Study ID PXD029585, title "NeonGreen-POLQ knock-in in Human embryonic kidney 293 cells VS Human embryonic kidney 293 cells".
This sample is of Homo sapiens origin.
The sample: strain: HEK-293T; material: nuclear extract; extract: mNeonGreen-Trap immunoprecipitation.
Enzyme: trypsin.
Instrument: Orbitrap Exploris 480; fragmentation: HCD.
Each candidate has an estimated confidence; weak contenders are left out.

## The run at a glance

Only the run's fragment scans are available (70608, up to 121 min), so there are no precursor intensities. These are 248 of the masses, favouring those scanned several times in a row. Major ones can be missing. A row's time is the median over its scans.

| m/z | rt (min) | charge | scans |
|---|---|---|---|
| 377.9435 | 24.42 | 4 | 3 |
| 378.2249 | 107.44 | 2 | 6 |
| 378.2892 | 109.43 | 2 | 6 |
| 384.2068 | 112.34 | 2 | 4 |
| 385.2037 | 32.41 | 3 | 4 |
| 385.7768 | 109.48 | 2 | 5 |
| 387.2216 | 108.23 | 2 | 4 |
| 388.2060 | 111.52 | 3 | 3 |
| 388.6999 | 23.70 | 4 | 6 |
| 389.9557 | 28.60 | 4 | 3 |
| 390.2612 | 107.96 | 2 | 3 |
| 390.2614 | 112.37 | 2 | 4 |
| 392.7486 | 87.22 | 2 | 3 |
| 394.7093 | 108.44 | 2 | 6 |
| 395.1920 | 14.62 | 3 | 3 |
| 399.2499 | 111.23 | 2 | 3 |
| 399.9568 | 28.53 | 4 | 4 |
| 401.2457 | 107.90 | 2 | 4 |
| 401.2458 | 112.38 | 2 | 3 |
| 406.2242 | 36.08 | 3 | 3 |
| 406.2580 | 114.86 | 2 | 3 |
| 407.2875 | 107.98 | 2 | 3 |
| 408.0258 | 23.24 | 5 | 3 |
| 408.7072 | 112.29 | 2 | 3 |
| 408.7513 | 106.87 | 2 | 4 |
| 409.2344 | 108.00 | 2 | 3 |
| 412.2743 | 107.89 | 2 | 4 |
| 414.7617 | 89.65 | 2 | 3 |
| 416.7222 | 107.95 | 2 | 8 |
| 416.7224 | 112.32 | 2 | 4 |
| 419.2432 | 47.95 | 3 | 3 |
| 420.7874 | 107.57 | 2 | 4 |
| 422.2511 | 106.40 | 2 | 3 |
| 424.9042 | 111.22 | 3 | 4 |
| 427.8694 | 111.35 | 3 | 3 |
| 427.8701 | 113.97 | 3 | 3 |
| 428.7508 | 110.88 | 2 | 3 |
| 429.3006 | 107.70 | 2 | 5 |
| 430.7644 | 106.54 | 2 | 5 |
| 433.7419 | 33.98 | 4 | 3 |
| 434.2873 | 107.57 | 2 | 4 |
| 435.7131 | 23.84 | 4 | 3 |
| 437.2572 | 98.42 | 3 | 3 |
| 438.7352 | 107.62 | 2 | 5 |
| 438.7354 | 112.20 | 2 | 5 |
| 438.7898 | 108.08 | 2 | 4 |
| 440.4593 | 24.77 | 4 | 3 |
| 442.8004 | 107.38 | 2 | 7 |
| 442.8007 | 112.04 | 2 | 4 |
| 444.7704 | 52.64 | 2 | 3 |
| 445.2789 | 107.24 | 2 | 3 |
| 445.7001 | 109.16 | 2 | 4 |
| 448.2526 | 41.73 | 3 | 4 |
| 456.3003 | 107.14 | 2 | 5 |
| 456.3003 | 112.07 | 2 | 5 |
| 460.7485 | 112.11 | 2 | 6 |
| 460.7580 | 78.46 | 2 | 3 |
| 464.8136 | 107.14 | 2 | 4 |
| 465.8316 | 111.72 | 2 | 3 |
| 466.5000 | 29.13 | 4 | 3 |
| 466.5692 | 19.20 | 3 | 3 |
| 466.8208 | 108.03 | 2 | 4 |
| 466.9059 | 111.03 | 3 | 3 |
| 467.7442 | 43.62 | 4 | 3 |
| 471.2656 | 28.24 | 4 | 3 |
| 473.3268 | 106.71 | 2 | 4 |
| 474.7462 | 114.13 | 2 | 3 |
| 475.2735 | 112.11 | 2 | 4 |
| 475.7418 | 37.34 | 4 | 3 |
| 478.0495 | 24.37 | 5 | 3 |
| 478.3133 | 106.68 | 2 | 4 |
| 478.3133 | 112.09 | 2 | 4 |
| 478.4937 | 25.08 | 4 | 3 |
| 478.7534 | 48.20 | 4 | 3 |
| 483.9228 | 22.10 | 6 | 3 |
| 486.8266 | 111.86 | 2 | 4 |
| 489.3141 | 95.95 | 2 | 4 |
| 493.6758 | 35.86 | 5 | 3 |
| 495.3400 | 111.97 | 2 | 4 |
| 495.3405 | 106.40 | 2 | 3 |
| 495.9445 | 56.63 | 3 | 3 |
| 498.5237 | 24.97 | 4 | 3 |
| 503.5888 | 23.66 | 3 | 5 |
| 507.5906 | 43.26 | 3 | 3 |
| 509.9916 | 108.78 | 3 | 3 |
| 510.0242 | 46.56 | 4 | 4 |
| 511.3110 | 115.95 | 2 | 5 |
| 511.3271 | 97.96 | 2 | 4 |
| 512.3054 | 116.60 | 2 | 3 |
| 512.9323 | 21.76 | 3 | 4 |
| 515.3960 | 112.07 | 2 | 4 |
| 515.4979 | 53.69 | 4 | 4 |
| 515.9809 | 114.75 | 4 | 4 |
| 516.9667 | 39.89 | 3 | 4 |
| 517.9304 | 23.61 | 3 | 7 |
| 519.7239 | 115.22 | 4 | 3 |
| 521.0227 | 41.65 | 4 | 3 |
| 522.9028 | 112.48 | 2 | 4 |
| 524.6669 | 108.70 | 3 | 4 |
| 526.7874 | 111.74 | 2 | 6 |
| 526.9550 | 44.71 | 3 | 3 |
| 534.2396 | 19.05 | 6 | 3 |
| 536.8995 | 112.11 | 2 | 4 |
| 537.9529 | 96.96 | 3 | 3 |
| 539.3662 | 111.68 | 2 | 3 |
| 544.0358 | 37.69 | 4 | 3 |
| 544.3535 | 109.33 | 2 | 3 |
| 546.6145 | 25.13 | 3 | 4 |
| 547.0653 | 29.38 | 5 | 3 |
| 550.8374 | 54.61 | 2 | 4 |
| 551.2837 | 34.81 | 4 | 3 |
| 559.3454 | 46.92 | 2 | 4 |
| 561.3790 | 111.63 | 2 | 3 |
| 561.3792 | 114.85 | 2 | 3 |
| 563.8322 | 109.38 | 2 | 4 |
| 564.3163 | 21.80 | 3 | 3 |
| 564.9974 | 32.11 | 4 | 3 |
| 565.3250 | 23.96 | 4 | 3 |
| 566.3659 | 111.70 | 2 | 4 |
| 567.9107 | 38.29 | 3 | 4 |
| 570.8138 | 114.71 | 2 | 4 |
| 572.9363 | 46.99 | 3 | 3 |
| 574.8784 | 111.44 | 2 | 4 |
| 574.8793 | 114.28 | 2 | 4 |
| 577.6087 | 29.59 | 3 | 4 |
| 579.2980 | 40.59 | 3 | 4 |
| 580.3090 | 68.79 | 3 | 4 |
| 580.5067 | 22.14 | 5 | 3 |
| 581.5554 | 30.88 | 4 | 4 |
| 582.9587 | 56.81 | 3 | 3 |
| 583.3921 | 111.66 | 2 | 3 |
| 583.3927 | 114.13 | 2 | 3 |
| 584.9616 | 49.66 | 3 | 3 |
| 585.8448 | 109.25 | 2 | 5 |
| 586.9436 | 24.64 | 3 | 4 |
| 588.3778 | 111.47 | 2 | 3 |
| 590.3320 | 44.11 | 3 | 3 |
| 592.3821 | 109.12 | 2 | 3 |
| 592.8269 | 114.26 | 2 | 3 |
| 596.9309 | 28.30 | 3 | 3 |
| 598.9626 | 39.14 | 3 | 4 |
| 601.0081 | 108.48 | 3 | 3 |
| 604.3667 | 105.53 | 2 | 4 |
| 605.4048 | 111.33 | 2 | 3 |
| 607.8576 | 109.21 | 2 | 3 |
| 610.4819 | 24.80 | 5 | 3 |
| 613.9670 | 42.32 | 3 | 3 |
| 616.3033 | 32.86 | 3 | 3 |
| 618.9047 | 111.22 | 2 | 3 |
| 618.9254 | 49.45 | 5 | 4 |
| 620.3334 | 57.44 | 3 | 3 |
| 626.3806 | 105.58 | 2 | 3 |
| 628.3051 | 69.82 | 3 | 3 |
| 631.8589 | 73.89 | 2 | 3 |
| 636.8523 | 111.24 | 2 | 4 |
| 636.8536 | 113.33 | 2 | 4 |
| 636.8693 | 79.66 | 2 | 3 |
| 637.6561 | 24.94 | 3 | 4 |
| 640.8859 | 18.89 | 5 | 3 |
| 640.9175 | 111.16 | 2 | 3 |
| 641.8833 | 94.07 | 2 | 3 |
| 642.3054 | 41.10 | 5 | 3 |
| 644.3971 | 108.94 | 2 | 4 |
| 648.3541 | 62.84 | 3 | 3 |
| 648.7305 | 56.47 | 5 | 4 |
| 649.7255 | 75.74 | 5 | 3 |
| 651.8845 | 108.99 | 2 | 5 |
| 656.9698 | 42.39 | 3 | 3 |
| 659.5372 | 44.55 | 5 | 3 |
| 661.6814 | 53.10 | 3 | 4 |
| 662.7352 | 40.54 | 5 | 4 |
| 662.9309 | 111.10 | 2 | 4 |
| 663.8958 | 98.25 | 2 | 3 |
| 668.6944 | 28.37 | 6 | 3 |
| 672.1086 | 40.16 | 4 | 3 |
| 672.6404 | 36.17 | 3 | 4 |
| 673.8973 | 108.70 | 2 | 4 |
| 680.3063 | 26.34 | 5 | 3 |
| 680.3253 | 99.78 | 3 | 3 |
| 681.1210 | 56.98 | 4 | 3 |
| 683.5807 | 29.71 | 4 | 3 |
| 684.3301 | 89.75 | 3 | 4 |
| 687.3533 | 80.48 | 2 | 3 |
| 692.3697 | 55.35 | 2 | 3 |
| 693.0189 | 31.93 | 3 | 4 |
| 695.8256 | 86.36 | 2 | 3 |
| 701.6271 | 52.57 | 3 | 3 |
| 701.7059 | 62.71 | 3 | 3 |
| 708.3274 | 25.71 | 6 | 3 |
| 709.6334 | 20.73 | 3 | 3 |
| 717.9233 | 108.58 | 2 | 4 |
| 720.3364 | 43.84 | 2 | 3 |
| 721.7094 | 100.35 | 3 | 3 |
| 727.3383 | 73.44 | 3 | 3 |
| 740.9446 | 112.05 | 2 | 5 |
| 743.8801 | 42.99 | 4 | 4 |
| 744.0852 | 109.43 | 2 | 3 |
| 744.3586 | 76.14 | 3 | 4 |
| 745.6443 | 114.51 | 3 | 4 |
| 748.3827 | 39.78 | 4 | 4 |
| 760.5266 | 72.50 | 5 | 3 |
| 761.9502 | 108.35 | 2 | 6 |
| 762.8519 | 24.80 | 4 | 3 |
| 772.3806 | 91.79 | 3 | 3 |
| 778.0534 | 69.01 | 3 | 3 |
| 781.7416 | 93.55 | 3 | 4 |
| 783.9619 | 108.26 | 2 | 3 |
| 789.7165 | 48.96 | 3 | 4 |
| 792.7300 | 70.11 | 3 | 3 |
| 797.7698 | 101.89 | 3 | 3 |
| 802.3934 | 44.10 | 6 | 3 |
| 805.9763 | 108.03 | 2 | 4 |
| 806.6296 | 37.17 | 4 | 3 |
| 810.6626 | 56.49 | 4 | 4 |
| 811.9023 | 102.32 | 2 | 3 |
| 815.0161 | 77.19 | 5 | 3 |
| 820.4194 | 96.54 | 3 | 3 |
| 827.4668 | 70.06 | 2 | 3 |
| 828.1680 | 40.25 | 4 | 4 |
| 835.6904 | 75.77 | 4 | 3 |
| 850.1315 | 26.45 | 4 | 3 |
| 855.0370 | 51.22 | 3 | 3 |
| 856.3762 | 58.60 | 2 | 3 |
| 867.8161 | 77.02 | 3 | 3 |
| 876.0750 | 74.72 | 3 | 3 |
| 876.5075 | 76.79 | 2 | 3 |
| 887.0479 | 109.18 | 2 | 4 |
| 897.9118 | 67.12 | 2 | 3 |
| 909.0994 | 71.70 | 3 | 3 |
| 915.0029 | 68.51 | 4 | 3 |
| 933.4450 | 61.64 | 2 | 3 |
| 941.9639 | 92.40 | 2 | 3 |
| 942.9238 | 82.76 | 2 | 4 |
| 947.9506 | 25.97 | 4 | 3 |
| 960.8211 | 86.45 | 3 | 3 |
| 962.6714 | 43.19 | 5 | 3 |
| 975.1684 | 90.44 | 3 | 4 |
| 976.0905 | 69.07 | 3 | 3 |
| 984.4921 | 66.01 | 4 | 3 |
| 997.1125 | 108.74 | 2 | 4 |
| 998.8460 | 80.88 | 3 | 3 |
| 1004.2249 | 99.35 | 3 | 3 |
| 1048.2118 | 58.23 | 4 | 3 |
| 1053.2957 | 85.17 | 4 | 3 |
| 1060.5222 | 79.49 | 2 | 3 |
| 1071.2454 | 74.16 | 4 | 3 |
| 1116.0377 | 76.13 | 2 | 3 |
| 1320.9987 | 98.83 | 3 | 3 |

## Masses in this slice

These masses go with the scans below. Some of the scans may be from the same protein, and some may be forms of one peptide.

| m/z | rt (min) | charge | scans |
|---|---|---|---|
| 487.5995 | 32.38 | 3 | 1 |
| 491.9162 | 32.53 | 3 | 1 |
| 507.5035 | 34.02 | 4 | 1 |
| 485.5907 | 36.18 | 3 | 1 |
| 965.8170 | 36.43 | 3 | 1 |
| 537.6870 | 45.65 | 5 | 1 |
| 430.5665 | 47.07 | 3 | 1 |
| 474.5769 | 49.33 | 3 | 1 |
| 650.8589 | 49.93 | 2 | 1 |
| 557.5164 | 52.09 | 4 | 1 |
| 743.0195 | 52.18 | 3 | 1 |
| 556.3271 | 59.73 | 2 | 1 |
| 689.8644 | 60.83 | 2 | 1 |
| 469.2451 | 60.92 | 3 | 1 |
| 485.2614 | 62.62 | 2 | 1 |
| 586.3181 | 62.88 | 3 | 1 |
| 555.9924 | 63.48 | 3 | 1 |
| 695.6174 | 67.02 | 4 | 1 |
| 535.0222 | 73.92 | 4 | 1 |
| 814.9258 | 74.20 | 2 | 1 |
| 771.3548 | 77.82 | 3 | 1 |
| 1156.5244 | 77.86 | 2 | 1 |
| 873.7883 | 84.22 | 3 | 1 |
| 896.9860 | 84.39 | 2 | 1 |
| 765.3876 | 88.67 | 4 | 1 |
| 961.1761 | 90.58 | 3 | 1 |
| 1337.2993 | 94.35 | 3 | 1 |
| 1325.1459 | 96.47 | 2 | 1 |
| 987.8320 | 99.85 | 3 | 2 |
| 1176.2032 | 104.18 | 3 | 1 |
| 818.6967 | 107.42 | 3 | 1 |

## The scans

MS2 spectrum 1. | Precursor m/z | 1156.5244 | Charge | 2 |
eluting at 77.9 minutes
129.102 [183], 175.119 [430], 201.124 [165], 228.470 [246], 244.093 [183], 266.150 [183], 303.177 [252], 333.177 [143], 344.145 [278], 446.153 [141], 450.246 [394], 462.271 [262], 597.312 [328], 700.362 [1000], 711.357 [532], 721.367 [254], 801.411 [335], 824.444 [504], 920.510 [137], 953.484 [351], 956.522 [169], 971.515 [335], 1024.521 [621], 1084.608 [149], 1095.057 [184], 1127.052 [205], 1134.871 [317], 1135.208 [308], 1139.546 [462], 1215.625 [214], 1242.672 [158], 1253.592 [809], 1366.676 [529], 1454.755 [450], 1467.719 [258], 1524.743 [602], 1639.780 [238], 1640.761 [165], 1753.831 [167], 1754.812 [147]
What each peak is: {"175.119": "y1 +R", "303.177": "y2 +Q", "450.246": "y3 +F", "597.312": "y4 +F", "711.357": "y5 +N", "824.444": "y6 +L", "953.484": "y7 +E", "1024.521": "y8 +A", "1139.546": "y9 +D", "1253.592": "y10 +N", "1366.676": "y11 +L", "1467.719": "y12 +T", "1524.743": "y13 +G", "1639.780": "y14 +D", "201.124": "b2 +IS", "244.093": "internal DQ", "446.153": "internal SDQD"}
Rank 1: ISDQDNDGTLNDAELNFFQR 99%
Source protein: Mitochondrial Rho GTPase 1 (RHOT1, Q8IXI2)

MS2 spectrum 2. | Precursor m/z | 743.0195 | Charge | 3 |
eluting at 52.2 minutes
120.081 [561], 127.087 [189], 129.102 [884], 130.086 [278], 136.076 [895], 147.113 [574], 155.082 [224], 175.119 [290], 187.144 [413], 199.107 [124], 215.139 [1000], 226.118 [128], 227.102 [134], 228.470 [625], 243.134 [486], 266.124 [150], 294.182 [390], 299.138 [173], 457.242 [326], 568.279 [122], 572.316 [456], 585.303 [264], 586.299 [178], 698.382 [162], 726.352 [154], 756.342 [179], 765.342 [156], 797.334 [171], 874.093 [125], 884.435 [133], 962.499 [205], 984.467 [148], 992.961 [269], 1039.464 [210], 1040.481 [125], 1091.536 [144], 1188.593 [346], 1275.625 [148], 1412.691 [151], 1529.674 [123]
What each peak is: {"147.113": "y1 +K", "294.182": "y2 +F", "457.242": "y3 +Y", "585.303": "y4 +Q", "698.382": "y5 +I", "962.499": "y7 +TY", "1091.536": "y8 +E", "1188.593": "y9 +P", "1275.625": "y10 +S", "1412.691": "y11 +H", "992.961": "y16 2+", "243.134": "b2 +LE", "1039.464": "b9", "1529.674": "b13", "765.342": "b13 2+", "129.102": "y1-H2O", "130.086": "y1-NH3", "568.279": "y4-NH3", "586.299": "y9-NH3 2+", "984.467": "y16-NH3 2+", "756.342": "b13-H2O 2+", "215.139": "a2", "199.107": "internal PE-CO", "227.102": "internal PE", "266.124": "internal HQ", "120.081": "Imm-F", "136.076": "Imm-Y"}
Rank 1: LESGYHQHSPETYIQYFK 99%
Source protein: Dual specificity protein phosphatase CDC14C (CDC14C, A4D256) (or a close relative)

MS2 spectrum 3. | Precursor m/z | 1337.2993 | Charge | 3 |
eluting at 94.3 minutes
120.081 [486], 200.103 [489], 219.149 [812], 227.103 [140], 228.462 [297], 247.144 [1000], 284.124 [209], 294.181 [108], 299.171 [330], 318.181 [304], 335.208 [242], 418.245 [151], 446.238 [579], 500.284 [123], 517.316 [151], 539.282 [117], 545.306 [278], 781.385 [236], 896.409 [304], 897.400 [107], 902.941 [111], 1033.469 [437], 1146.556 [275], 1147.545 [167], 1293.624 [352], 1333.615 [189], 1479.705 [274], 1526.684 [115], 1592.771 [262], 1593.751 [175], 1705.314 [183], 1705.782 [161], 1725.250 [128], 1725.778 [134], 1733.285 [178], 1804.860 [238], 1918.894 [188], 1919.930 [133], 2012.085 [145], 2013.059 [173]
What each peak is: {"294.181": "y2 +FK", "539.282": "y5 +SSA", "781.385": "y7 +QN", "896.409": "y8 +D", "1033.469": "y9 +H", "1146.556": "y10 +L", "1293.624": "y11 +F", "1479.705": "y12 +W", "1592.771": "y13 +L", "1804.860": "y15 +PD", "902.941": "y15 2+", "1918.894": "y16 +N", "1733.285": "y30 2+", "247.144": "b2 +FV", "318.181": "b3 +A", "446.238": "b4 +Q", "545.306": "b5 +V", "1526.684": "y26-NH3 2+", "219.149": "a2", "418.245": "a4", "517.316": "a5", "200.103": "internal AQ", "227.103": "internal PE", "284.124": "internal GPE", "299.171": "internal VAQ", "120.081": "Imm-F"}
Rank 1: FVAQVGPEIEQFSIENSTDNPDLWFLHDQNSSAFK 90%
Source protein: SURP and G-patch domain-containing protein 2 (SUGP2, Q8IX01)

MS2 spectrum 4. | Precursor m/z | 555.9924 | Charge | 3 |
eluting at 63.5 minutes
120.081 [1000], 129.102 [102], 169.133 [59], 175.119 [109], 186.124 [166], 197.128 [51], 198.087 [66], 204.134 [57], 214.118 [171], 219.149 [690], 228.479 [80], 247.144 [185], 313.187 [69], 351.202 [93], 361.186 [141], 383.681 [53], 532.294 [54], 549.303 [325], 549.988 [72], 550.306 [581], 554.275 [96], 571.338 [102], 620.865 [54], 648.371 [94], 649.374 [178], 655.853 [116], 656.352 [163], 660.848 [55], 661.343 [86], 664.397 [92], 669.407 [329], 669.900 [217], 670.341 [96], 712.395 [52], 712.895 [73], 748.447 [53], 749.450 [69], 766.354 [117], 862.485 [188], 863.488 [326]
What each peak is: {"175.119": "y1 +R", "571.338": "y10 2+", "620.865": "y11 2+ +V", "669.407": "y12 2+ +P", "198.087": "b2-H2O", "863.488": "b8-NH3", "549.988": "p-H2O 3+"}
Rank 1: QSIPVLLEGRDALVR 90%
Source protein: ATP-dependent DNA helicase DDX31 (DDX31, Q9H8H2)

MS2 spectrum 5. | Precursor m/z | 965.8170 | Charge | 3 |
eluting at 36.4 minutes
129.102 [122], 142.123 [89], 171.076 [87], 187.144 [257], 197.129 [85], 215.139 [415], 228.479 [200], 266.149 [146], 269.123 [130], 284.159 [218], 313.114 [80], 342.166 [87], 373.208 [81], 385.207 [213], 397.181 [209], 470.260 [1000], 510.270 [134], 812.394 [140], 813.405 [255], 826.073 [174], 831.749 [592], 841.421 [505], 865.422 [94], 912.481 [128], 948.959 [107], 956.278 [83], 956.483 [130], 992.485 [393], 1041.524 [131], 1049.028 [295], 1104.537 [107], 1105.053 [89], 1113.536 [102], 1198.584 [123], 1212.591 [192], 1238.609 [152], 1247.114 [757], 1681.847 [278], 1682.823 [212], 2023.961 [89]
What each peak is: {"373.208": "y3 +PEK", "470.260": "y4 +P", "813.405": "y7 +SQQ", "1041.524": "y9 +EV", "1681.847": "y15", "841.421": "y15 2+", "948.959": "y17 2+ +SQ", "1049.028": "y19 2+ +IS", "1198.584": "y22 2+ +GNQ", "1247.114": "y23 2+ +P", "865.422": "y24 3+ +T", "215.139": "b2 +LT", "912.481": "b9", "992.485": "b19 2+", "129.102": "y1-H2O", "1104.537": "y20-NH3 2+", "1238.609": "y23-NH3 2+", "197.129": "b2-H2O", "284.159": "b3-H2O", "385.207": "b4-H2O", "187.144": "a2", "269.123": "internal PGN", "397.181": "internal PGNQ", "510.270": "internal PGNQI"}
Rank 1: LTSTPGNQISSQPQGETKEVSQQPPEK 90%
Source protein: DNA helicase MCM9 (MCM9, Q9NXL9)

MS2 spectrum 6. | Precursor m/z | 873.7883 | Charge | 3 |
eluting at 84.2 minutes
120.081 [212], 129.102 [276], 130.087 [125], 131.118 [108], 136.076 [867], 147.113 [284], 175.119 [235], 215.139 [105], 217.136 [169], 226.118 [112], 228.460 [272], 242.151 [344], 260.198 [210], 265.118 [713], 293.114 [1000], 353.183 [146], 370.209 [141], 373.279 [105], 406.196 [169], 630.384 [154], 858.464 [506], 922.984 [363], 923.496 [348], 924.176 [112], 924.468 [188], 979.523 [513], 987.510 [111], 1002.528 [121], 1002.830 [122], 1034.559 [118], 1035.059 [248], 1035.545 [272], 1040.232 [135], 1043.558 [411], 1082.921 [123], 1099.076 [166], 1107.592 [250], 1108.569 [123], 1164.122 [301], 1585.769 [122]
What each peak is: {"147.113": "y1 +K", "260.198": "y2 +I", "373.279": "y3 +L", "630.384": "y5 +QE", "858.464": "y15 2+", "922.984": "y16 2+ +E", "979.523": "y17 2+ +L", "1043.558": "y18 2+ +Q", "1107.592": "y19 2+ +Q", "1164.122": "y20 2+ +L", "293.114": "b2 +YE", "406.196": "b3 +L", "129.102": "y1-H2O", "130.087": "y1-NH3", "1034.559": "y18-H2O 2+", "1099.076": "y19-NH3 2+", "265.118": "a2", "242.151": "internal LQ", "370.209": "internal LQQ", "136.076": "Imm-Y", "1035.059": "y18-H2O 2+ iso1"}
Rank 1: YELQQLEGSSDRILELDQELIK 90%
Source protein: DNA repair protein RAD50 (RAD50, Q92878)

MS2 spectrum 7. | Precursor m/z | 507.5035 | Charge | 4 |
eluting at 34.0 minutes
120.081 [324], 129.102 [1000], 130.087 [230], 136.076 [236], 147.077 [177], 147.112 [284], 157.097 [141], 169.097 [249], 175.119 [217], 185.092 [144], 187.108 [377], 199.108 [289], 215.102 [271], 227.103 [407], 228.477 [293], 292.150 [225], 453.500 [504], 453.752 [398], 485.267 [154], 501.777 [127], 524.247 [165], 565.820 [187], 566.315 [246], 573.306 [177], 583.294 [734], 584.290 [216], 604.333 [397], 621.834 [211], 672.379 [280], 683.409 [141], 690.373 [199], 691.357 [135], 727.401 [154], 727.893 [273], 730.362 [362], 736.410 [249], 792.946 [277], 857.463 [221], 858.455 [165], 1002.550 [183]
What each peak is: {"175.119": "y1 +R", "583.294": "y5", "292.150": "y5 2+", "730.362": "y6 +F", "858.455": "y7 +K", "573.306": "y10 2+ +SSL", "621.834": "y11 2+ +P", "147.077": "a2", "524.247": "internal PPSAGN", "120.081": "Imm-F"}
Rank 1: SSPPSAGNSPSSLKFPSSHR 90%
Source protein: Krueppel-like factor 3 (KLF3, P57682)

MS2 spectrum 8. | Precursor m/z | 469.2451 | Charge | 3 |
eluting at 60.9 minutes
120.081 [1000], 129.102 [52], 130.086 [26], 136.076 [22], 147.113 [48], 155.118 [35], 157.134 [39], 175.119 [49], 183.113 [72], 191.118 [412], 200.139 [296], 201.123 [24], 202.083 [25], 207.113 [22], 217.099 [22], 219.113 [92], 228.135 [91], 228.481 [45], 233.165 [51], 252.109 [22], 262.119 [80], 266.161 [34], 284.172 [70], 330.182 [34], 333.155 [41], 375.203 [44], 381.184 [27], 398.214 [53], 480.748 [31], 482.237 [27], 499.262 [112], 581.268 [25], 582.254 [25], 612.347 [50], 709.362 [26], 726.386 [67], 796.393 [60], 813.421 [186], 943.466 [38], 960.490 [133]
What each peak is: {"147.113": "y1 +K", "284.172": "y2 +H", "398.214": "y3 +N", "499.262": "y4 +T", "612.347": "y5 +L", "726.386": "y6 +N", "813.421": "y7 +S", "960.490": "y8 +F", "480.748": "y8 2+", "219.113": "b2 +AF", "333.155": "b3 +N", "129.102": "y1-H2O", "130.086": "y1-NH3", "266.161": "y2-H2O", "381.184": "y3-NH3", "482.237": "y4-NH3", "709.362": "y6-NH3", "796.393": "y7-NH3", "943.466": "y8-NH3", "191.118": "a2", "200.139": "internal NL-CO", "202.083": "internal SN", "228.135": "internal NL", "252.109": "internal NH", "262.119": "internal FN", "375.203": "internal FNL", "120.081": "Imm-F"}
Rank 1: AFNLFSNLTNHK 50%; or AFNLFSNITNHK 50%
These differ only by I and L, which have the same mass.
Source protein: Zinc finger protein 107 (ZNF107, Q9UII5)

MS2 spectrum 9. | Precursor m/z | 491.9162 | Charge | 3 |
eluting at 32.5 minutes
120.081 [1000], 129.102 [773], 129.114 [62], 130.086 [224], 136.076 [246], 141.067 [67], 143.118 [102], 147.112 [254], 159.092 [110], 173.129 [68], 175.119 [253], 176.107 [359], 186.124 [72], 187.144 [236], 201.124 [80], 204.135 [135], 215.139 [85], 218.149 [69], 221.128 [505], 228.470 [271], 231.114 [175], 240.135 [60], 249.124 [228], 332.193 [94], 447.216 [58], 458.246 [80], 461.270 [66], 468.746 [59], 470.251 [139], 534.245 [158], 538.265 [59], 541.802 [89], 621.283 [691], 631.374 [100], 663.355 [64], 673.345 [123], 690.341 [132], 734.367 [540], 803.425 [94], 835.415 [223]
What each peak is: {"147.112": "y1 +K", "204.135": "y2 +G", "461.270": "y5 +GSL", "631.374": "y7 +GL", "541.802": "y11 2+", "663.355": "y13 2+ +GW", "129.102": "y1-H2O", "130.086": "y1-NH3", "186.124": "y2-H2O", "468.746": "y10-H2O 2+", "141.067": "b2-CH4SO", "470.251": "p-CH4SO 3+", "159.092": "Imm-W"}
Rank 1: M[Oxidation]GWKEGHGLGSLGK via the M+1 peak 90%
Source protein: SURP and G-patch domain-containing protein 2 (SUGP2, Q8IX01)

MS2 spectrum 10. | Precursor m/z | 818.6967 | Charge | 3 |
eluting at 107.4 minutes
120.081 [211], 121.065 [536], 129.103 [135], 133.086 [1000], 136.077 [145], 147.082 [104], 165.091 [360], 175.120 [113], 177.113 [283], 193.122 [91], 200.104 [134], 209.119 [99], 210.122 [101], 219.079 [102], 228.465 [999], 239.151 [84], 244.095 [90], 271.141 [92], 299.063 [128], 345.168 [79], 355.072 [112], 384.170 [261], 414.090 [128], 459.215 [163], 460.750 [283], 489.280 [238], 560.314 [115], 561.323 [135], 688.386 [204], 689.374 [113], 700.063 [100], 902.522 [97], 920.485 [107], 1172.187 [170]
What each peak is: nothing assigned
Rank 1: unknown

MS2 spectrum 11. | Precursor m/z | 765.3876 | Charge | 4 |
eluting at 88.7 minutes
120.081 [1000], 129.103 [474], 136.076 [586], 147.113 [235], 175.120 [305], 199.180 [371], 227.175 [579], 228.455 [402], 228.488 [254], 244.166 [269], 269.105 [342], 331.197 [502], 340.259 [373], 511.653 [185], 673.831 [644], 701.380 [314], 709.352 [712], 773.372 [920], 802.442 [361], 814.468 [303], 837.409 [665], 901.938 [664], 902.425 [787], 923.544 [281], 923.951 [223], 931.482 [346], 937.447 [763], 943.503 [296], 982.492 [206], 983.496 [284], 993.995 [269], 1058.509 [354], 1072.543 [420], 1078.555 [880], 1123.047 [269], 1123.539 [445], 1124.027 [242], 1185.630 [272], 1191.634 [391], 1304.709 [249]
What each peak is: {"147.113": "y1 +K", "244.166": "y2 +P", "331.197": "y3 +S", "701.380": "y6 +QLE", "814.468": "y7 +L", "943.503": "y8 +E", "1072.543": "y9 +E", "1185.630": "y10 +L", "673.831": "b11 2+", "709.352": "b12 2+ +A", "773.372": "b13 2+ +Q", "837.409": "b14 2+ +Q", "901.938": "b15 2+ +E", "937.447": "b16 2+ +A", "993.995": "b17 2+ +L", "1058.509": "b18 2+ +E", "1123.047": "b19 2+ +E", "129.103": "y1-H2O", "1123.539": "b19 2+ iso1"}
Rank 1: MERDTIRAMLEAQQEALEELQLESPK 99%
Source protein: Large ribosomal subunit protein mL40 (MRPL40, Q9NQ50)
Probable co-eluting peptide: ILLIFEGTNEILR/2 at m/z 765.95, with y1 175.120, b2 227.175, b3 340.259, y7 802.442, y8 931.482, y9 1078.555, y10 1191.634

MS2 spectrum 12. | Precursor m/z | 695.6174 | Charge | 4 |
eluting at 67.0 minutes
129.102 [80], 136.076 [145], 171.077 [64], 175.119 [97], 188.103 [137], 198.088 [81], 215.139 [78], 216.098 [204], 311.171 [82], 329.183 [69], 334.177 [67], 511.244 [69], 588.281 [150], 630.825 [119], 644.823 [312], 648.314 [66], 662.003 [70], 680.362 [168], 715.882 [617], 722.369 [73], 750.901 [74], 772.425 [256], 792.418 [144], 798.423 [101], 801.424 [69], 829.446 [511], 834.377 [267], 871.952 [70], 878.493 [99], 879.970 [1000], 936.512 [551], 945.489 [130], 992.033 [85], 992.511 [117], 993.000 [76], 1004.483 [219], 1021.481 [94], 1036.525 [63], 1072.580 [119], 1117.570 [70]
What each peak is: nothing assigned
Rank 1: no reliable match

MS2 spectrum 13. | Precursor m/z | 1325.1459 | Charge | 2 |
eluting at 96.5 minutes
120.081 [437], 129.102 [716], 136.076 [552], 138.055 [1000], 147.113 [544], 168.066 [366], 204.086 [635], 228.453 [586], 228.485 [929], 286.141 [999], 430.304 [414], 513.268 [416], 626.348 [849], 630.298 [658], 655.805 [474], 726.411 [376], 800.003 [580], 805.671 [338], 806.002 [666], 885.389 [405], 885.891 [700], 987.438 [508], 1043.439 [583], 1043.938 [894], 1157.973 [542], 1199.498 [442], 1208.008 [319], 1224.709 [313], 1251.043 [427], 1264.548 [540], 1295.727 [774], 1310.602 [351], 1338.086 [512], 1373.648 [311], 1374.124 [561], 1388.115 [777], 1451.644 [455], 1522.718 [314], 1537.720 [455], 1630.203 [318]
What each peak is: nothing assigned
Rank 1: no peptide assigned

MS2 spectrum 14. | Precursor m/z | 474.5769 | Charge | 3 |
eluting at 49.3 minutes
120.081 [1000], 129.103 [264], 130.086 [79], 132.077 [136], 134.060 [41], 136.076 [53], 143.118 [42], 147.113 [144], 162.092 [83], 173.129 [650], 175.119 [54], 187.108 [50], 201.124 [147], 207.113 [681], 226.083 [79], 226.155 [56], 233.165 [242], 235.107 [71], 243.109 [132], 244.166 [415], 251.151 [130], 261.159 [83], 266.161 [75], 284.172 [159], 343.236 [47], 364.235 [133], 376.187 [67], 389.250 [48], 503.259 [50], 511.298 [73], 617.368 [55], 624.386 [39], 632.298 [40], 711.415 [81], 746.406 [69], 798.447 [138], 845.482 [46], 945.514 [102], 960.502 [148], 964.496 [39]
What each peak is: {"147.113": "y1 +K", "284.172": "y2 +H", "511.298": "y4 +NI", "624.386": "y5 +L", "711.415": "y6 +S", "798.447": "y7 +S", "945.514": "y8 +F", "235.107": "b2 +SF", "129.103": "y1-H2O", "130.086": "y1-NH3", "266.161": "y2-H2O", "207.113": "a2", "173.129": "internal SL-CO", "201.124": "internal SL", "243.109": "internal NQ", "251.151": "internal IH", "120.081": "Imm-F"}
Rank 1: SFNQFSSLNIHK 99%
Source protein: Zinc finger protein 107 (ZNF107, Q9UII5)

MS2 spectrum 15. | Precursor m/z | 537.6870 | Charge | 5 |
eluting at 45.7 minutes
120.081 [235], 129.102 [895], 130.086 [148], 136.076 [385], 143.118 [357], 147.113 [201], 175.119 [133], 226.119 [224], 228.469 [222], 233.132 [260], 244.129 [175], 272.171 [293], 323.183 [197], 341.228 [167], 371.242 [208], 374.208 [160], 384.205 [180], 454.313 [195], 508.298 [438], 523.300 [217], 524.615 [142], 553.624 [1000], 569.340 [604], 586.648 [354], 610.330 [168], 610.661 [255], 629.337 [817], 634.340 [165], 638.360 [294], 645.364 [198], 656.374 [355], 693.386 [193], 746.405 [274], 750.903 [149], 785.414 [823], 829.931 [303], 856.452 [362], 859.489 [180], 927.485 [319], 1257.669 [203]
What each peak is: {"175.119": "y1 +R", "272.171": "y2 +P", "371.242": "y3 +V", "508.298": "y4 +H", "645.364": "y5 +H", "323.183": "y5 2+", "746.405": "y6 +T", "859.489": "y7 +L", "523.300": "y9 2+ +SV", "1257.669": "y11 +PD", "629.337": "y11 2+", "693.386": "y12 2+ +K", "750.903": "y13 2+ +D", "524.615": "y14 3+ +A", "829.931": "y15 2+ +S", "553.624": "y15 3+", "586.648": "y16 3+ +V", "610.330": "y17 3+ +A", "341.228": "b3 +RLA", "454.313": "b4 +L", "569.340": "b5 +D", "656.374": "b6 +S", "785.414": "b7 +E", "856.452": "b8 +A", "927.485": "b9 +A", "638.360": "b6-H2O", "384.205": "b7-H2O 2+", "244.129": "internal DK", "610.661": "y17 3+ iso1"}
Rank 1: RLALDSEAAVSADKPDSVLTHHVPR 99%
Source protein: DNA helicase MCM9 (MCM9, Q9NXL9)

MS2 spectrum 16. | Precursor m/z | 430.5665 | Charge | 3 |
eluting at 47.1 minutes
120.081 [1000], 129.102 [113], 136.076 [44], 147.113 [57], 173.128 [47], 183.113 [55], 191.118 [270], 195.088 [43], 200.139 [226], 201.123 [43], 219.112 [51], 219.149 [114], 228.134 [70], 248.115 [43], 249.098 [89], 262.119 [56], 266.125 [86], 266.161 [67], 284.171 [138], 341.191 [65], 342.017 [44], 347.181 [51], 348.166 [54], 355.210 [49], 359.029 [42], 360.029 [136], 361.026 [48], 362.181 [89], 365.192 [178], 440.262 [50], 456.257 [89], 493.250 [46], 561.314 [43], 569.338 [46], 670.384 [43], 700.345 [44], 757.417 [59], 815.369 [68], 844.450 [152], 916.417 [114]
What each peak is: {"147.113": "y1 +K", "284.171": "y2 +H", "355.210": "y3 +A", "456.257": "y4 +T", "569.338": "y5 +L", "670.384": "y6 +T", "757.417": "y7 +S", "844.450": "y8 +S", "219.112": "b2 +AF", "129.102": "y1-H2O", "266.161": "y2-H2O", "191.118": "a2", "173.128": "internal LS-CO", "183.113": "internal LS-H2O", "200.139": "internal NL-CO", "201.123": "internal LS", "228.134": "internal NL", "262.119": "internal FN", "120.081": "Imm-F"}
Rank 1: AFNLSSTLTAHK 99%
Source protein: Zinc finger protein 107 (ZNF107, Q9UII5)

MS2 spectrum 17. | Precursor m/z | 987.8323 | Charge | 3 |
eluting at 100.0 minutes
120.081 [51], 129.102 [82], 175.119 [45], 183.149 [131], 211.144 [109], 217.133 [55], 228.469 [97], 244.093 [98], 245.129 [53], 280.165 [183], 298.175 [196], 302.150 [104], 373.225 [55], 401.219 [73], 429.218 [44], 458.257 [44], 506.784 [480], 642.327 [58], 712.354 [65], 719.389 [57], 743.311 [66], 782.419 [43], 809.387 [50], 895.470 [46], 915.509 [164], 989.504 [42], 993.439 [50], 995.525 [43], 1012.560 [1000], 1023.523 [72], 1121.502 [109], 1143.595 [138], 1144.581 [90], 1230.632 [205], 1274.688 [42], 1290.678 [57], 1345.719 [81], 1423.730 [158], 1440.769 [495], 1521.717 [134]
What each peak is: {"175.119": "y1 +R", "719.389": "y7", "915.509": "y9 +PV", "458.257": "y9 2+", "1012.560": "y10 +P", "506.784": "y10 2+", "1143.595": "y11 +M", "1230.632": "y12 +S", "1440.769": "y14 +PL", "993.439": "b9", "1121.502": "b10 +Q", "1521.717": "b14", "401.219": "y8-NH3 2+", "995.525": "y10-NH3", "642.327": "b6-H3PO4", "895.470": "b9-H3PO4", "1023.523": "b10-H3PO4", "1423.730": "b14-H3PO4", "183.149": "internal PL-CO", "211.144": "internal PL", "217.133": "internal PF-CO", "245.129": "internal PF", "280.165": "internal PLS-H2O", "298.175": "internal PLS", "302.150": "internal PFG", "429.218": "internal PLSM", "120.081": "Imm-F"}
Rank 1: KYS[Phospho]PPSPGVQPFGVPLSMPPVMAAALSR 45%; or KYSPPS[Phospho]PGVQPFGVPLSMPPVMAAALSR 40%
Too few site-determining ions to place the modification firmly.
Source protein: Krueppel-like factor 3 (KLF3, P57682)

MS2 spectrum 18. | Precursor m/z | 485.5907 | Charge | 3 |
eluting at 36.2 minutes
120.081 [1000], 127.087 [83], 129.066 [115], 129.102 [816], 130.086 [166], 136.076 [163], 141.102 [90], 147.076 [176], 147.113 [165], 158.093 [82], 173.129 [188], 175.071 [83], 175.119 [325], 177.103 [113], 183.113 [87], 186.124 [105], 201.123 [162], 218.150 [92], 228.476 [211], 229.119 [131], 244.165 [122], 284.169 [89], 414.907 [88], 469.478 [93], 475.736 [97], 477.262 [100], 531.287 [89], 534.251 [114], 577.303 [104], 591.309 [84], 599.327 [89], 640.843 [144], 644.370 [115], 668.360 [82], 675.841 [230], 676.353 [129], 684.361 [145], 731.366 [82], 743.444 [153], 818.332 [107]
What each peak is: {"147.113": "y1 +K", "218.150": "y2 +A", "668.360": "y6", "591.309": "y10 2+", "640.843": "y11 2+ +V", "684.361": "y12 2+ +S", "175.071": "b2 +SS", "129.102": "y1-H2O", "130.086": "y1-NH3", "201.123": "y2-NH3", "675.841": "y12-NH3 2+", "147.076": "a2"}
Rank 1: SSVEREVAEHLAK 99%
Source protein: Transcription regulator protein BACH1 (BACH1, O14867)

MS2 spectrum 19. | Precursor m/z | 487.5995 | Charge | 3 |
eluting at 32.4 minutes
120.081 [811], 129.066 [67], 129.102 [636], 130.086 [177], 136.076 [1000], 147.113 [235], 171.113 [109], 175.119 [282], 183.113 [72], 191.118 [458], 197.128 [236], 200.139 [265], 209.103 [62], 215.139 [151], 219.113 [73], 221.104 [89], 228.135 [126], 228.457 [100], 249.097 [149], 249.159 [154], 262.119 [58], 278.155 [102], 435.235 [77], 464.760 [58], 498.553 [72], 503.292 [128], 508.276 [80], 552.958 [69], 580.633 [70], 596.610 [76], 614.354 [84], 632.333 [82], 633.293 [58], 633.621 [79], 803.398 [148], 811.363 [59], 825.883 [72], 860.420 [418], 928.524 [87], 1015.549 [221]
What each peak is: {"147.113": "y1 +K", "614.354": "y5", "928.524": "y8 +SNL", "464.760": "y8 2+", "1015.549": "y9 +S", "508.276": "y9 2+", "219.113": "b2 +AF", "129.102": "y1-H2O", "130.086": "y1-NH3", "191.118": "a2", "120.081": "Imm-F"}
Rank 1: AFNLSSNLTTHKK 90%
Source protein: Zinc finger protein 107 (ZNF107, Q9UII5)

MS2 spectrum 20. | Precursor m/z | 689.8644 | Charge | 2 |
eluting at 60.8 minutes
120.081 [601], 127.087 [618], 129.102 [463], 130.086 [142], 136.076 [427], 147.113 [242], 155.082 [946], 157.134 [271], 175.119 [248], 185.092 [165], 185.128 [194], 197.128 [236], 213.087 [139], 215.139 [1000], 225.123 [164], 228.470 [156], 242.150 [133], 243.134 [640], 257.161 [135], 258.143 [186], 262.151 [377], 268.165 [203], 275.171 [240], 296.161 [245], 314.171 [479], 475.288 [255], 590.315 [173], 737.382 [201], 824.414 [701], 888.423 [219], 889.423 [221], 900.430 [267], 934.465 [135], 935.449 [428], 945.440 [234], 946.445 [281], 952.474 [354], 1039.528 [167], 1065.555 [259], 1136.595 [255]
What each peak is: {"147.113": "y1 +K", "275.171": "y2 +Q", "475.288": "y4 +TV", "590.315": "y5 +D", "737.382": "y6 +F", "824.414": "y7 +S", "952.474": "y8 +Q", "1065.555": "y9 +L", "1136.595": "y10 +A", "243.134": "b2 +EL", "314.171": "b3 +A", "129.102": "y1-H2O", "130.086": "y1-NH3", "257.161": "y2-H2O", "258.143": "y2-NH3", "934.465": "y8-H2O", "935.449": "y8-NH3", "225.123": "b2-H2O", "296.161": "b3-H2O", "215.139": "a2", "157.134": "internal LA-CO", "185.128": "internal LA", "242.150": "internal LQ", "120.081": "Imm-F"}
Rank 1: ELALQSFDTVQK 99%
Source protein: ATP-dependent DNA helicase DDX31 (DDX31, Q9H8H2)

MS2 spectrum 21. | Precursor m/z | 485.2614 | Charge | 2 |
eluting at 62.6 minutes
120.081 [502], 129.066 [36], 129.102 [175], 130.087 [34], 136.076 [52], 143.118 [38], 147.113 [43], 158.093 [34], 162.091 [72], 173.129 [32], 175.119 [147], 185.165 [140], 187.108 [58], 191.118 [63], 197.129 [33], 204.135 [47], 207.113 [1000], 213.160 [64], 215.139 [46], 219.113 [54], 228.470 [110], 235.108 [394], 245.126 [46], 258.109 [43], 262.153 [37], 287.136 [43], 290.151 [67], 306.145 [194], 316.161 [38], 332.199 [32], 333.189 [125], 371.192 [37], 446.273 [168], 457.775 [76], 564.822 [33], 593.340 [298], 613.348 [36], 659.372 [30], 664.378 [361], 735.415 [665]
What each peak is: {"175.119": "y1 +R", "262.153": "y2 +S", "333.189": "y3 +A", "446.273": "y4 +L", "593.340": "y5 +F", "664.378": "y6 +A", "735.415": "y7 +A", "235.108": "b2 +SF", "306.145": "b3 +A", "158.093": "y1-NH3", "245.126": "y2-NH3", "316.161": "y3-NH3", "207.113": "a2", "191.118": "internal FA-CO", "219.113": "internal FA", "290.151": "internal FAA", "332.199": "internal AFL", "120.081": "Imm-F"}
Rank 1: SFAAFLASR 99%
Source protein: Major facilitator superfamily domain-containing protein 10 (MFSD10, Q14728)

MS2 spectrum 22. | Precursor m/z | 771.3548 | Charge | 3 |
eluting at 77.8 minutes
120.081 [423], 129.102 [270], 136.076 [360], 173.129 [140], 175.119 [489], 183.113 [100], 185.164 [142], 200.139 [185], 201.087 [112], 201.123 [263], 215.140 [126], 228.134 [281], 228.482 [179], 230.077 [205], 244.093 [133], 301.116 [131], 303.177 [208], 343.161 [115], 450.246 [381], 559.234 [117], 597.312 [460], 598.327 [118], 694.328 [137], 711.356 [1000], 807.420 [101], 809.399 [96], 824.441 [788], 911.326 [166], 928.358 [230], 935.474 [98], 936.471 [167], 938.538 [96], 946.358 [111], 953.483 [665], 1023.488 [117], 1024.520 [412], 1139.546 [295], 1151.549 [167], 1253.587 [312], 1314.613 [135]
Same neutral mass as scan 1, in a different charge state and at about the same time. Recurring here: scan 1's y3, y4, y5, y6, y7, y8, y9 and y10.
What each peak is: {"175.119": "y1 +R", "303.177": "y2 +Q", "450.246": "y3 +F", "597.312": "y4 +F", "711.356": "y5 +N", "824.441": "y6 +L", "953.483": "y7 +E", "1024.520": "y8 +A", "1139.546": "y9 +D", "1253.587": "y10 +N", "201.123": "b2 +IS", "559.234": "b5 +DQD", "694.328": "y5-NH3", "807.420": "y6-NH3", "935.474": "y7-H2O", "183.113": "b2-H2O", "928.358": "b9-H2O", "173.129": "a2", "200.139": "internal LN-CO", "201.087": "internal AE", "215.140": "internal TL", "228.134": "internal LN", "230.077": "internal DN", "244.093": "internal DQ", "301.116": "internal NDA", "343.161": "internal LND", "120.081": "Imm-F"}
Rank 1: ISDQDNDGTLNDAELNFFQR 99%
Source protein: Mitochondrial Rho GTPase 1 (RHOT1, Q8IXI2)

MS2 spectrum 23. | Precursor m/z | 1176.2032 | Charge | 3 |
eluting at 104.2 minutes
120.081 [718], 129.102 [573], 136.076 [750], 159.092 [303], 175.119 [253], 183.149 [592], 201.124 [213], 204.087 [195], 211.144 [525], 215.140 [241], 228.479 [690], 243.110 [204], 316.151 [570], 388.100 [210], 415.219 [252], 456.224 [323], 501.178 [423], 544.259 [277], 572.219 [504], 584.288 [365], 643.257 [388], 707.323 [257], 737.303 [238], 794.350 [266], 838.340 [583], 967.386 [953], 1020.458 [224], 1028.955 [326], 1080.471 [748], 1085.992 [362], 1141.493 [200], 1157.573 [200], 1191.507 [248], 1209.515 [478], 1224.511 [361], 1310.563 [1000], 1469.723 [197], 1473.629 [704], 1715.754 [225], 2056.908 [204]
What each peak is: {"316.151": "b3 +SDL", "415.219": "b4 +V", "544.259": "b5 +E", "707.323": "b6 +Y", "794.350": "b7 +S", "129.102": "y1-H2O", "201.124": "y2-NH3", "1224.511": "b11-H2O", "136.076": "Imm-Y"}
Rank 1: SDLVEYSSMETILPIMNQYTEIETCVECSAK 60%
Source protein: Mitochondrial Rho GTPase 1 (RHOT1, Q8IXI2), if the peptide is right

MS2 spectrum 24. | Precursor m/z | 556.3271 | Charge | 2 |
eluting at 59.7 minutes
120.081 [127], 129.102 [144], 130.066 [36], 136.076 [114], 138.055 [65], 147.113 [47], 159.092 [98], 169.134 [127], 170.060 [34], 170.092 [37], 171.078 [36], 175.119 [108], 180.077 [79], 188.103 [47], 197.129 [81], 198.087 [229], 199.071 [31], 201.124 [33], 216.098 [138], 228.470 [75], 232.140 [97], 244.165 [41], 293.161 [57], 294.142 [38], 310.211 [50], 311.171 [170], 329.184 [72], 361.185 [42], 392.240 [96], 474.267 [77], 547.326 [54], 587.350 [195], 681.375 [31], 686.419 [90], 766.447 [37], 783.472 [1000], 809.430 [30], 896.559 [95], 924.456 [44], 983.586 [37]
What each peak is: {"175.119": "y1 +R", "232.140": "y2 +G", "361.185": "y3 +E", "474.267": "y4 +L", "587.350": "y5 +L", "686.419": "y6 +V", "783.472": "y7 +P", "392.240": "y7 2+", "896.559": "y8 +I", "983.586": "y9 +S", "216.098": "b2 +QS", "329.184": "b3 +I", "766.447": "y7-NH3", "198.087": "b2-H2O", "199.071": "b2-NH3", "311.171": "b3-H2O", "188.103": "a2", "547.326": "p-H2O 2+", "169.134": "internal PV-CO", "197.129": "internal PV", "201.124": "internal SI", "310.211": "internal IPV"}
Rank 1: QSIPVLLEGR 99%
Source protein: ATP-dependent DNA helicase DDX31 (DDX31, Q9H8H2)

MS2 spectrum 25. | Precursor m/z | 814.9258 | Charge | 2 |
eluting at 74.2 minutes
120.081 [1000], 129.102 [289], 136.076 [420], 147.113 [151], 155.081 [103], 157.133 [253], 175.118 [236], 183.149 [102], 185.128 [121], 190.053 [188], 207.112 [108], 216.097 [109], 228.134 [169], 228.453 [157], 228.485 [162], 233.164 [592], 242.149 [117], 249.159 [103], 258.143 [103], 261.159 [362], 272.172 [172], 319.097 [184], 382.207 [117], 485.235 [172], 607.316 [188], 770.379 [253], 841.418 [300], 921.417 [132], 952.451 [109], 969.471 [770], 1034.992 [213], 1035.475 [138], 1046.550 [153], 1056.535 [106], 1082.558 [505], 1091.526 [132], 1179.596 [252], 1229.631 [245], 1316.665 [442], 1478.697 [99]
What each peak is: {"175.118": "y1 +R", "272.172": "y2 +P", "607.316": "y5 +ATY", "770.379": "y6 +Y", "841.418": "y7 +A", "969.471": "y8 +Q", "485.235": "y8 2+", "1082.558": "y9 +I", "1229.631": "y10 +F", "1316.665": "y11 +S", "185.128": "b2 +AL", "952.451": "y8-NH3", "382.207": "b4-H2O", "157.133": "a2", "216.097": "internal QS", "233.164": "internal FI-CO", "242.149": "internal LQ", "261.159": "internal FI", "120.081": "Imm-F", "136.076": "Imm-Y"}
Rank 1: ALQSFIQAYATYPR 99%
Source protein: ATP-dependent DNA helicase DDX31 (DDX31, Q9H8H2)

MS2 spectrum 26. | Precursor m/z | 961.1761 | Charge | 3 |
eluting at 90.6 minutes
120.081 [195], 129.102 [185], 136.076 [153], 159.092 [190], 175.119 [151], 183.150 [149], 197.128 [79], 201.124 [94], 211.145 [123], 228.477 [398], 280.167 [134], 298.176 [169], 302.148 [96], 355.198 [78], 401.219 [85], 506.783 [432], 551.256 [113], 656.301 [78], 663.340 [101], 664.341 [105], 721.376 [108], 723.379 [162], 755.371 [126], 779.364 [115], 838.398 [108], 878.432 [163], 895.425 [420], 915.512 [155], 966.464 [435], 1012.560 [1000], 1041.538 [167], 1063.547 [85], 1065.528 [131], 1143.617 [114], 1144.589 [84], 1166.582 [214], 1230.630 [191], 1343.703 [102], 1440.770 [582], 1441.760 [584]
What each peak is: {"175.119": "y1 +R", "915.512": "y9", "1012.560": "y10 +P", "506.783": "y10 2+", "1230.630": "y12 +SM", "1343.703": "y13 +L", "1440.770": "y14 +P", "1041.538": "b10", "1441.760": "b14", "721.376": "b14 2+", "401.219": "y8-NH3 2+", "183.150": "internal PL-CO", "197.128": "internal VP", "201.124": "internal LS", "211.145": "internal PL", "280.167": "internal PLS-H2O", "298.176": "internal PLS", "302.148": "internal PFG", "120.081": "Imm-F", "136.076": "Imm-Y"}
Rank 1: KYSPPSPGVQPFGVPLSMPPVMAAALSR 90%
Source protein: Krueppel-like factor 3 (KLF3, P57682)

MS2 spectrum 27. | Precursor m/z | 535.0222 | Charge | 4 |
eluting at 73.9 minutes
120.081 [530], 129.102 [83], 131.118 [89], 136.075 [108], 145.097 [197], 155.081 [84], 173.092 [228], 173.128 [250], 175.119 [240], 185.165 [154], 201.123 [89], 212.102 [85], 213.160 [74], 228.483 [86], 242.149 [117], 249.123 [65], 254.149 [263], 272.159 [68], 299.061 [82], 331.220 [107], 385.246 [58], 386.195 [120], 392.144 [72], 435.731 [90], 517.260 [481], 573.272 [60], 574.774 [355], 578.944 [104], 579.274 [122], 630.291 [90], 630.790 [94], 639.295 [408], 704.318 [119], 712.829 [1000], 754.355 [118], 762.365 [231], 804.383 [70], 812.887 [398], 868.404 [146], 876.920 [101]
What each peak is: {"175.119": "y1 +R", "331.220": "y2 +R", "386.195": "y6 2+", "435.731": "y7 2+ +V", "517.260": "y8 2+ +Y", "574.774": "y9 2+ +D", "639.295": "y10 2+ +E", "712.829": "y11 2+ +F", "762.365": "y12 2+ +V", "812.887": "y13 2+ +T", "876.920": "y14 2+ +Q", "173.092": "b2 +AT", "272.159": "b3 +V", "385.246": "b4 +L", "754.355": "y6-NH3", "630.291": "y10-H2O 2+", "630.790": "y10-NH3 2+", "704.318": "y11-NH3 2+", "804.383": "y13-NH3 2+", "868.404": "y14-NH3 2+", "155.081": "b2-H2O", "254.149": "b3-H2O", "145.097": "a2", "173.128": "internal TV-CO", "185.165": "internal VL-CO", "201.123": "internal TV", "213.160": "internal VL", "242.149": "internal LQ", "392.144": "internal FED", "120.081": "Imm-F", "136.075": "Imm-Y"}
Rank 1: ATVLQTVFEDYVHSSERR 99%
Source protein: ATP-dependent DNA helicase DDX31 (DDX31, Q9H8H2)

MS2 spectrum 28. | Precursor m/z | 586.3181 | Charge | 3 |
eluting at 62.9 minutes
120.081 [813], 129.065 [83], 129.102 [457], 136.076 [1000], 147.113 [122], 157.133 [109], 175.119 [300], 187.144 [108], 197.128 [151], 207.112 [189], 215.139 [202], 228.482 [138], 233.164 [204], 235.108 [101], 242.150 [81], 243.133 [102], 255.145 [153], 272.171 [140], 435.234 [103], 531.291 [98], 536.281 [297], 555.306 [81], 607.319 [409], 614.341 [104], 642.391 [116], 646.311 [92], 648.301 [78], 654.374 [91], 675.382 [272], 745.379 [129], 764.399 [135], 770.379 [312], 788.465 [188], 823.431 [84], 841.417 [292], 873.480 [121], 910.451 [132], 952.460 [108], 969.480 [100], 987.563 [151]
Against scan 25, the neutral mass is about 128.10 Da heavier. Recurring here: scan 25's y1, y2, y5, y6, y7 and y8.
What each peak is: {"175.119": "y1 +R", "272.171": "y2 +P", "435.234": "y3 +Y", "536.281": "y4 +T", "607.319": "y5 +A", "770.379": "y6 +Y", "841.417": "y7 +A", "969.480": "y8 +Q", "675.382": "b6", "788.465": "b7 +I", "987.563": "b9 +QA", "255.145": "y2-NH3", "952.460": "y8-NH3", "207.112": "internal SF-CO", "235.108": "internal SF", "242.150": "internal LQ", "120.081": "Imm-F", "136.076": "Imm-Y"}
Rank 1: KALQSFIQAYATYPR 99%
Source protein: ATP-dependent DNA helicase DDX31 (DDX31, Q9H8H2)

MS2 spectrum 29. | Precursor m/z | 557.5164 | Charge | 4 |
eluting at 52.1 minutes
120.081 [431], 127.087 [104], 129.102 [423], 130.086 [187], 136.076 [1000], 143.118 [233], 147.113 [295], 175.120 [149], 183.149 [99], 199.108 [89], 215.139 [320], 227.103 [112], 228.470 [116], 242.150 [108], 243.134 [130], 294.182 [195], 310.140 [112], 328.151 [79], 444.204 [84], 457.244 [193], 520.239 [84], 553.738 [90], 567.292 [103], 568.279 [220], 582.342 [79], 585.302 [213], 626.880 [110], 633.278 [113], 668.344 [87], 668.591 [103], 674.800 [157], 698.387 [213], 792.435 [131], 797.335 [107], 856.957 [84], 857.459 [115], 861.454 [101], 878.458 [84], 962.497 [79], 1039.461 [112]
The same neutral mass as scan 2, in a different charge state and at about the same time. Shared peaks include that scan's b2, b9, y1, y2, y3, y4, y5 and y7.
What each peak is: {"147.113": "y1 +K", "294.182": "y2 +F", "457.244": "y3 +Y", "585.302": "y4 +Q", "698.387": "y5 +I", "861.454": "y6 +Y", "962.497": "y7 +T", "243.134": "b2 +LE", "1039.461": "b9", "520.239": "b9 2+", "633.278": "b11 2+ +PE", "129.102": "y1-H2O", "130.086": "y1-NH3", "567.292": "y4-H2O", "568.279": "y4-NH3", "674.800": "b12-H2O 2+", "215.139": "a2", "199.108": "internal PE-CO", "227.103": "internal PE", "242.150": "internal IQ", "310.140": "internal PET-H2O", "328.151": "internal PET", "120.081": "Imm-F", "136.076": "Imm-Y"}
Rank 1: LESGYHQHSPETYIQYFK 99%
Source protein: Dual specificity protein phosphatase CDC14C (CDC14C, A4D256) (or a close relative)

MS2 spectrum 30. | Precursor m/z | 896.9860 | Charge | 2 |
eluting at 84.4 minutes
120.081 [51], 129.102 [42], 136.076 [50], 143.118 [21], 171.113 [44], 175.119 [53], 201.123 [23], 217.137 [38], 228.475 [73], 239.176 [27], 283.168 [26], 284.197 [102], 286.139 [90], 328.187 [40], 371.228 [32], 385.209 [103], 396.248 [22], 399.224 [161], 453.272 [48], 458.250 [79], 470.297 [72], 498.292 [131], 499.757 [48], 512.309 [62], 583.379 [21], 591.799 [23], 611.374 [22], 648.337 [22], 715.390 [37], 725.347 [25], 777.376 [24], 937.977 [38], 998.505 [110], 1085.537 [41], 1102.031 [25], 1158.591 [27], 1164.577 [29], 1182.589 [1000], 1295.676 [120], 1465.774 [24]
What each peak is: {"175.119": "y1 +R", "458.250": "y3 +PW", "715.390": "y6 +TGV", "998.505": "y9 +PGE", "499.757": "y9 2+", "1085.537": "y10 +S", "1182.589": "y11 +P", "591.799": "y11 2+", "1295.676": "y12 +L", "648.337": "y12 2+", "1465.774": "y14 +GL", "328.187": "b3 +VDI", "385.209": "b4 +G", "498.292": "b5 +L", "611.374": "b6 +L", "1164.577": "y11-H2O", "470.297": "a5", "583.379": "a6", "143.118": "internal IG-CO", "171.113": "internal IG", "284.197": "internal IGL", "286.139": "internal DIG", "399.224": "internal DIGL"}
Rank 1: VDIGLLPSPGETGVPWR 99%
Source protein: DNA helicase MCM9 (MCM9, Q9NXL9)

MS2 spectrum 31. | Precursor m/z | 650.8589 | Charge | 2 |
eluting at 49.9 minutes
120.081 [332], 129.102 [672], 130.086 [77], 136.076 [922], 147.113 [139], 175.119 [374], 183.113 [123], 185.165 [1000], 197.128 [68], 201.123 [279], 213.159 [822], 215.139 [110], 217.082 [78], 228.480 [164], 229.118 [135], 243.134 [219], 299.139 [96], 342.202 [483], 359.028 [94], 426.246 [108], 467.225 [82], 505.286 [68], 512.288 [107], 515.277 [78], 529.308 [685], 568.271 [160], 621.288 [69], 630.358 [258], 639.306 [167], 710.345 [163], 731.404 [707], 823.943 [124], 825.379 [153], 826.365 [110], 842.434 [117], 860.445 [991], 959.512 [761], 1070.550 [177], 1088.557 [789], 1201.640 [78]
What each peak is: {"175.119": "y1 +R", "529.308": "y5", "630.358": "y6 +T", "731.404": "y7 +T", "860.445": "y8 +E", "959.512": "y9 +V", "1088.557": "y10 +E", "1201.640": "y11 +L", "213.159": "b2 +VL", "342.202": "b3 +E", "512.288": "y5-NH3", "842.434": "y8-H2O", "1070.550": "y10-H2O", "185.165": "a2", "183.113": "internal SL-H2O", "201.123": "internal SL", "215.139": "internal LE-CO", "229.118": "internal EV", "243.134": "internal LE"}
Rank 1: VLEVETTPGSLR 99%
Source protein: DNA helicase MCM9 (MCM9, Q9NXL9)
Probable co-eluting peptide: LKEIQMSEYDAATYER/3 at m/z 649.64, with y3 467.225, y4 568.271, y5 639.306, y6 710.345

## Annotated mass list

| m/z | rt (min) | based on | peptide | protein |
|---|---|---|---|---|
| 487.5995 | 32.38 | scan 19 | AFNLSSNLTTHKK | ZNF107 |
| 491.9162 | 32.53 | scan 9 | M[Oxidation]GWKEGHGLGSLGK via the M+1 peak | SUGP2 |
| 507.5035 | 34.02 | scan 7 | SSPPSAGNSPSSLKFPSSHR | KLF3 |
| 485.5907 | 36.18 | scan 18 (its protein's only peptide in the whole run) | SSVEREVAEHLAK | BACH1 (rests on one peptide) |
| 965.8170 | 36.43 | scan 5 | LTSTPGNQISSQPQGETKEVSQQPPEK | MCM9 |
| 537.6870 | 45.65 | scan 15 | RLALDSEAAVSADKPDSVLTHHVPR | MCM9 |
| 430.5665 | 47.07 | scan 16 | AFNLSSTLTAHK | ZNF107 |
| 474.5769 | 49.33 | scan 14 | SFNQFSSLNIHK | ZNF107 |
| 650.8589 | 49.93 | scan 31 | VLEVETTPGSLR | MCM9 |
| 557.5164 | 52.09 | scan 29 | LESGYHQHSPETYIQYFK | CDC14C (or a close relative) |
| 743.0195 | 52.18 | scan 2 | LESGYHQHSPETYIQYFK | CDC14C (or a close relative) |
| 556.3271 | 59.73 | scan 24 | QSIPVLLEGR | DDX31 |
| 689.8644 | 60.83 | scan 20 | ELALQSFDTVQK | DDX31 |
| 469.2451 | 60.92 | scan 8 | AFNLFSNLTNHK (I or L uncertain) | ZNF107 |
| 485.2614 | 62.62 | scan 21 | SFAAFLASR | MFSD10 |
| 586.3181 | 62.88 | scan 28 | KALQSFIQAYATYPR | DDX31 |
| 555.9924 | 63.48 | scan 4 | QSIPVLLEGRDALVR | DDX31 |
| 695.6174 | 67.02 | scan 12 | unknown | - |
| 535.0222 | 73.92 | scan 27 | ATVLQTVFEDYVHSSERR | DDX31 |
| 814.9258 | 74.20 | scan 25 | ALQSFIQAYATYPR | DDX31 |
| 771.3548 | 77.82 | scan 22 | ISDQDNDGTLNDAELNFFQR | RHOT1 |
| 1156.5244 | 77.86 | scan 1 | ISDQDNDGTLNDAELNFFQR | RHOT1 |
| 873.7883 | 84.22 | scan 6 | YELQQLEGSSDRILELDQELIK | RAD50 |
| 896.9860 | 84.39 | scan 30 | VDIGLLPSPGETGVPWR | MCM9 |
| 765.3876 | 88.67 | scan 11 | MERDTIRAMLEAQQEALEELQLESPK | MRPL40 |
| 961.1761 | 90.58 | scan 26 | KYSPPSPGVQPFGVPLSMPPVMAAALSR | KLF3 |
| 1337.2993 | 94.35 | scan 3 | FVAQVGPEIEQFSIENSTDNPDLWFLHDQNSSAFK | SUGP2 |
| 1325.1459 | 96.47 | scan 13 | unknown | - |
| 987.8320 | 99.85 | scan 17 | KYS[Phospho]PPSPGVQPFGVPLSMPPVMAAALSR (site uncertain) | KLF3 |
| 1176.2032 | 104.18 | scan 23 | SDLVEYSSMETILPIMNQYTEIETCVECSAK (uncertain) | RHOT1, if the peptide is right |
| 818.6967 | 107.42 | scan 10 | unknown | - |

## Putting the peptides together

- Scans 3 and 9: 2 peptides of SURP and G-patch domain-containing protein 2 (SUGP2, Q8IX01). These scans cover residues 794-828 and 1022-1035 of its 1082 residues.
- Scans 4, 20, 24, 25, 27 and 28: 6 peptides of ATP-dependent DNA helicase DDX31 (DDX31, Q9H8H2). These scans cover residues 260-274, 316-327, 690-707 and 713-727 of its 851 residues.
- Scans 5, 15, 30 and 31: 4 peptides of DNA helicase MCM9 (MCM9, Q9NXL9). These scans cover residues 667-678, 795-811, 822-846 and 974-1000 of its 1143 residues.
- Scans 7, 17 and 26: 2 peptides of Krueppel-like factor 3 (KLF3, P57682). These scans cover residues 70-89 and 106-133 of its 345 residues.
- Scans 8, 14, 16 and 19: 4 peptides of Zinc finger protein 107 (ZNF107, Q9UII5). These scans cover residues 252-263, 672-683, 728-739 and 756-768 of its 783 residues.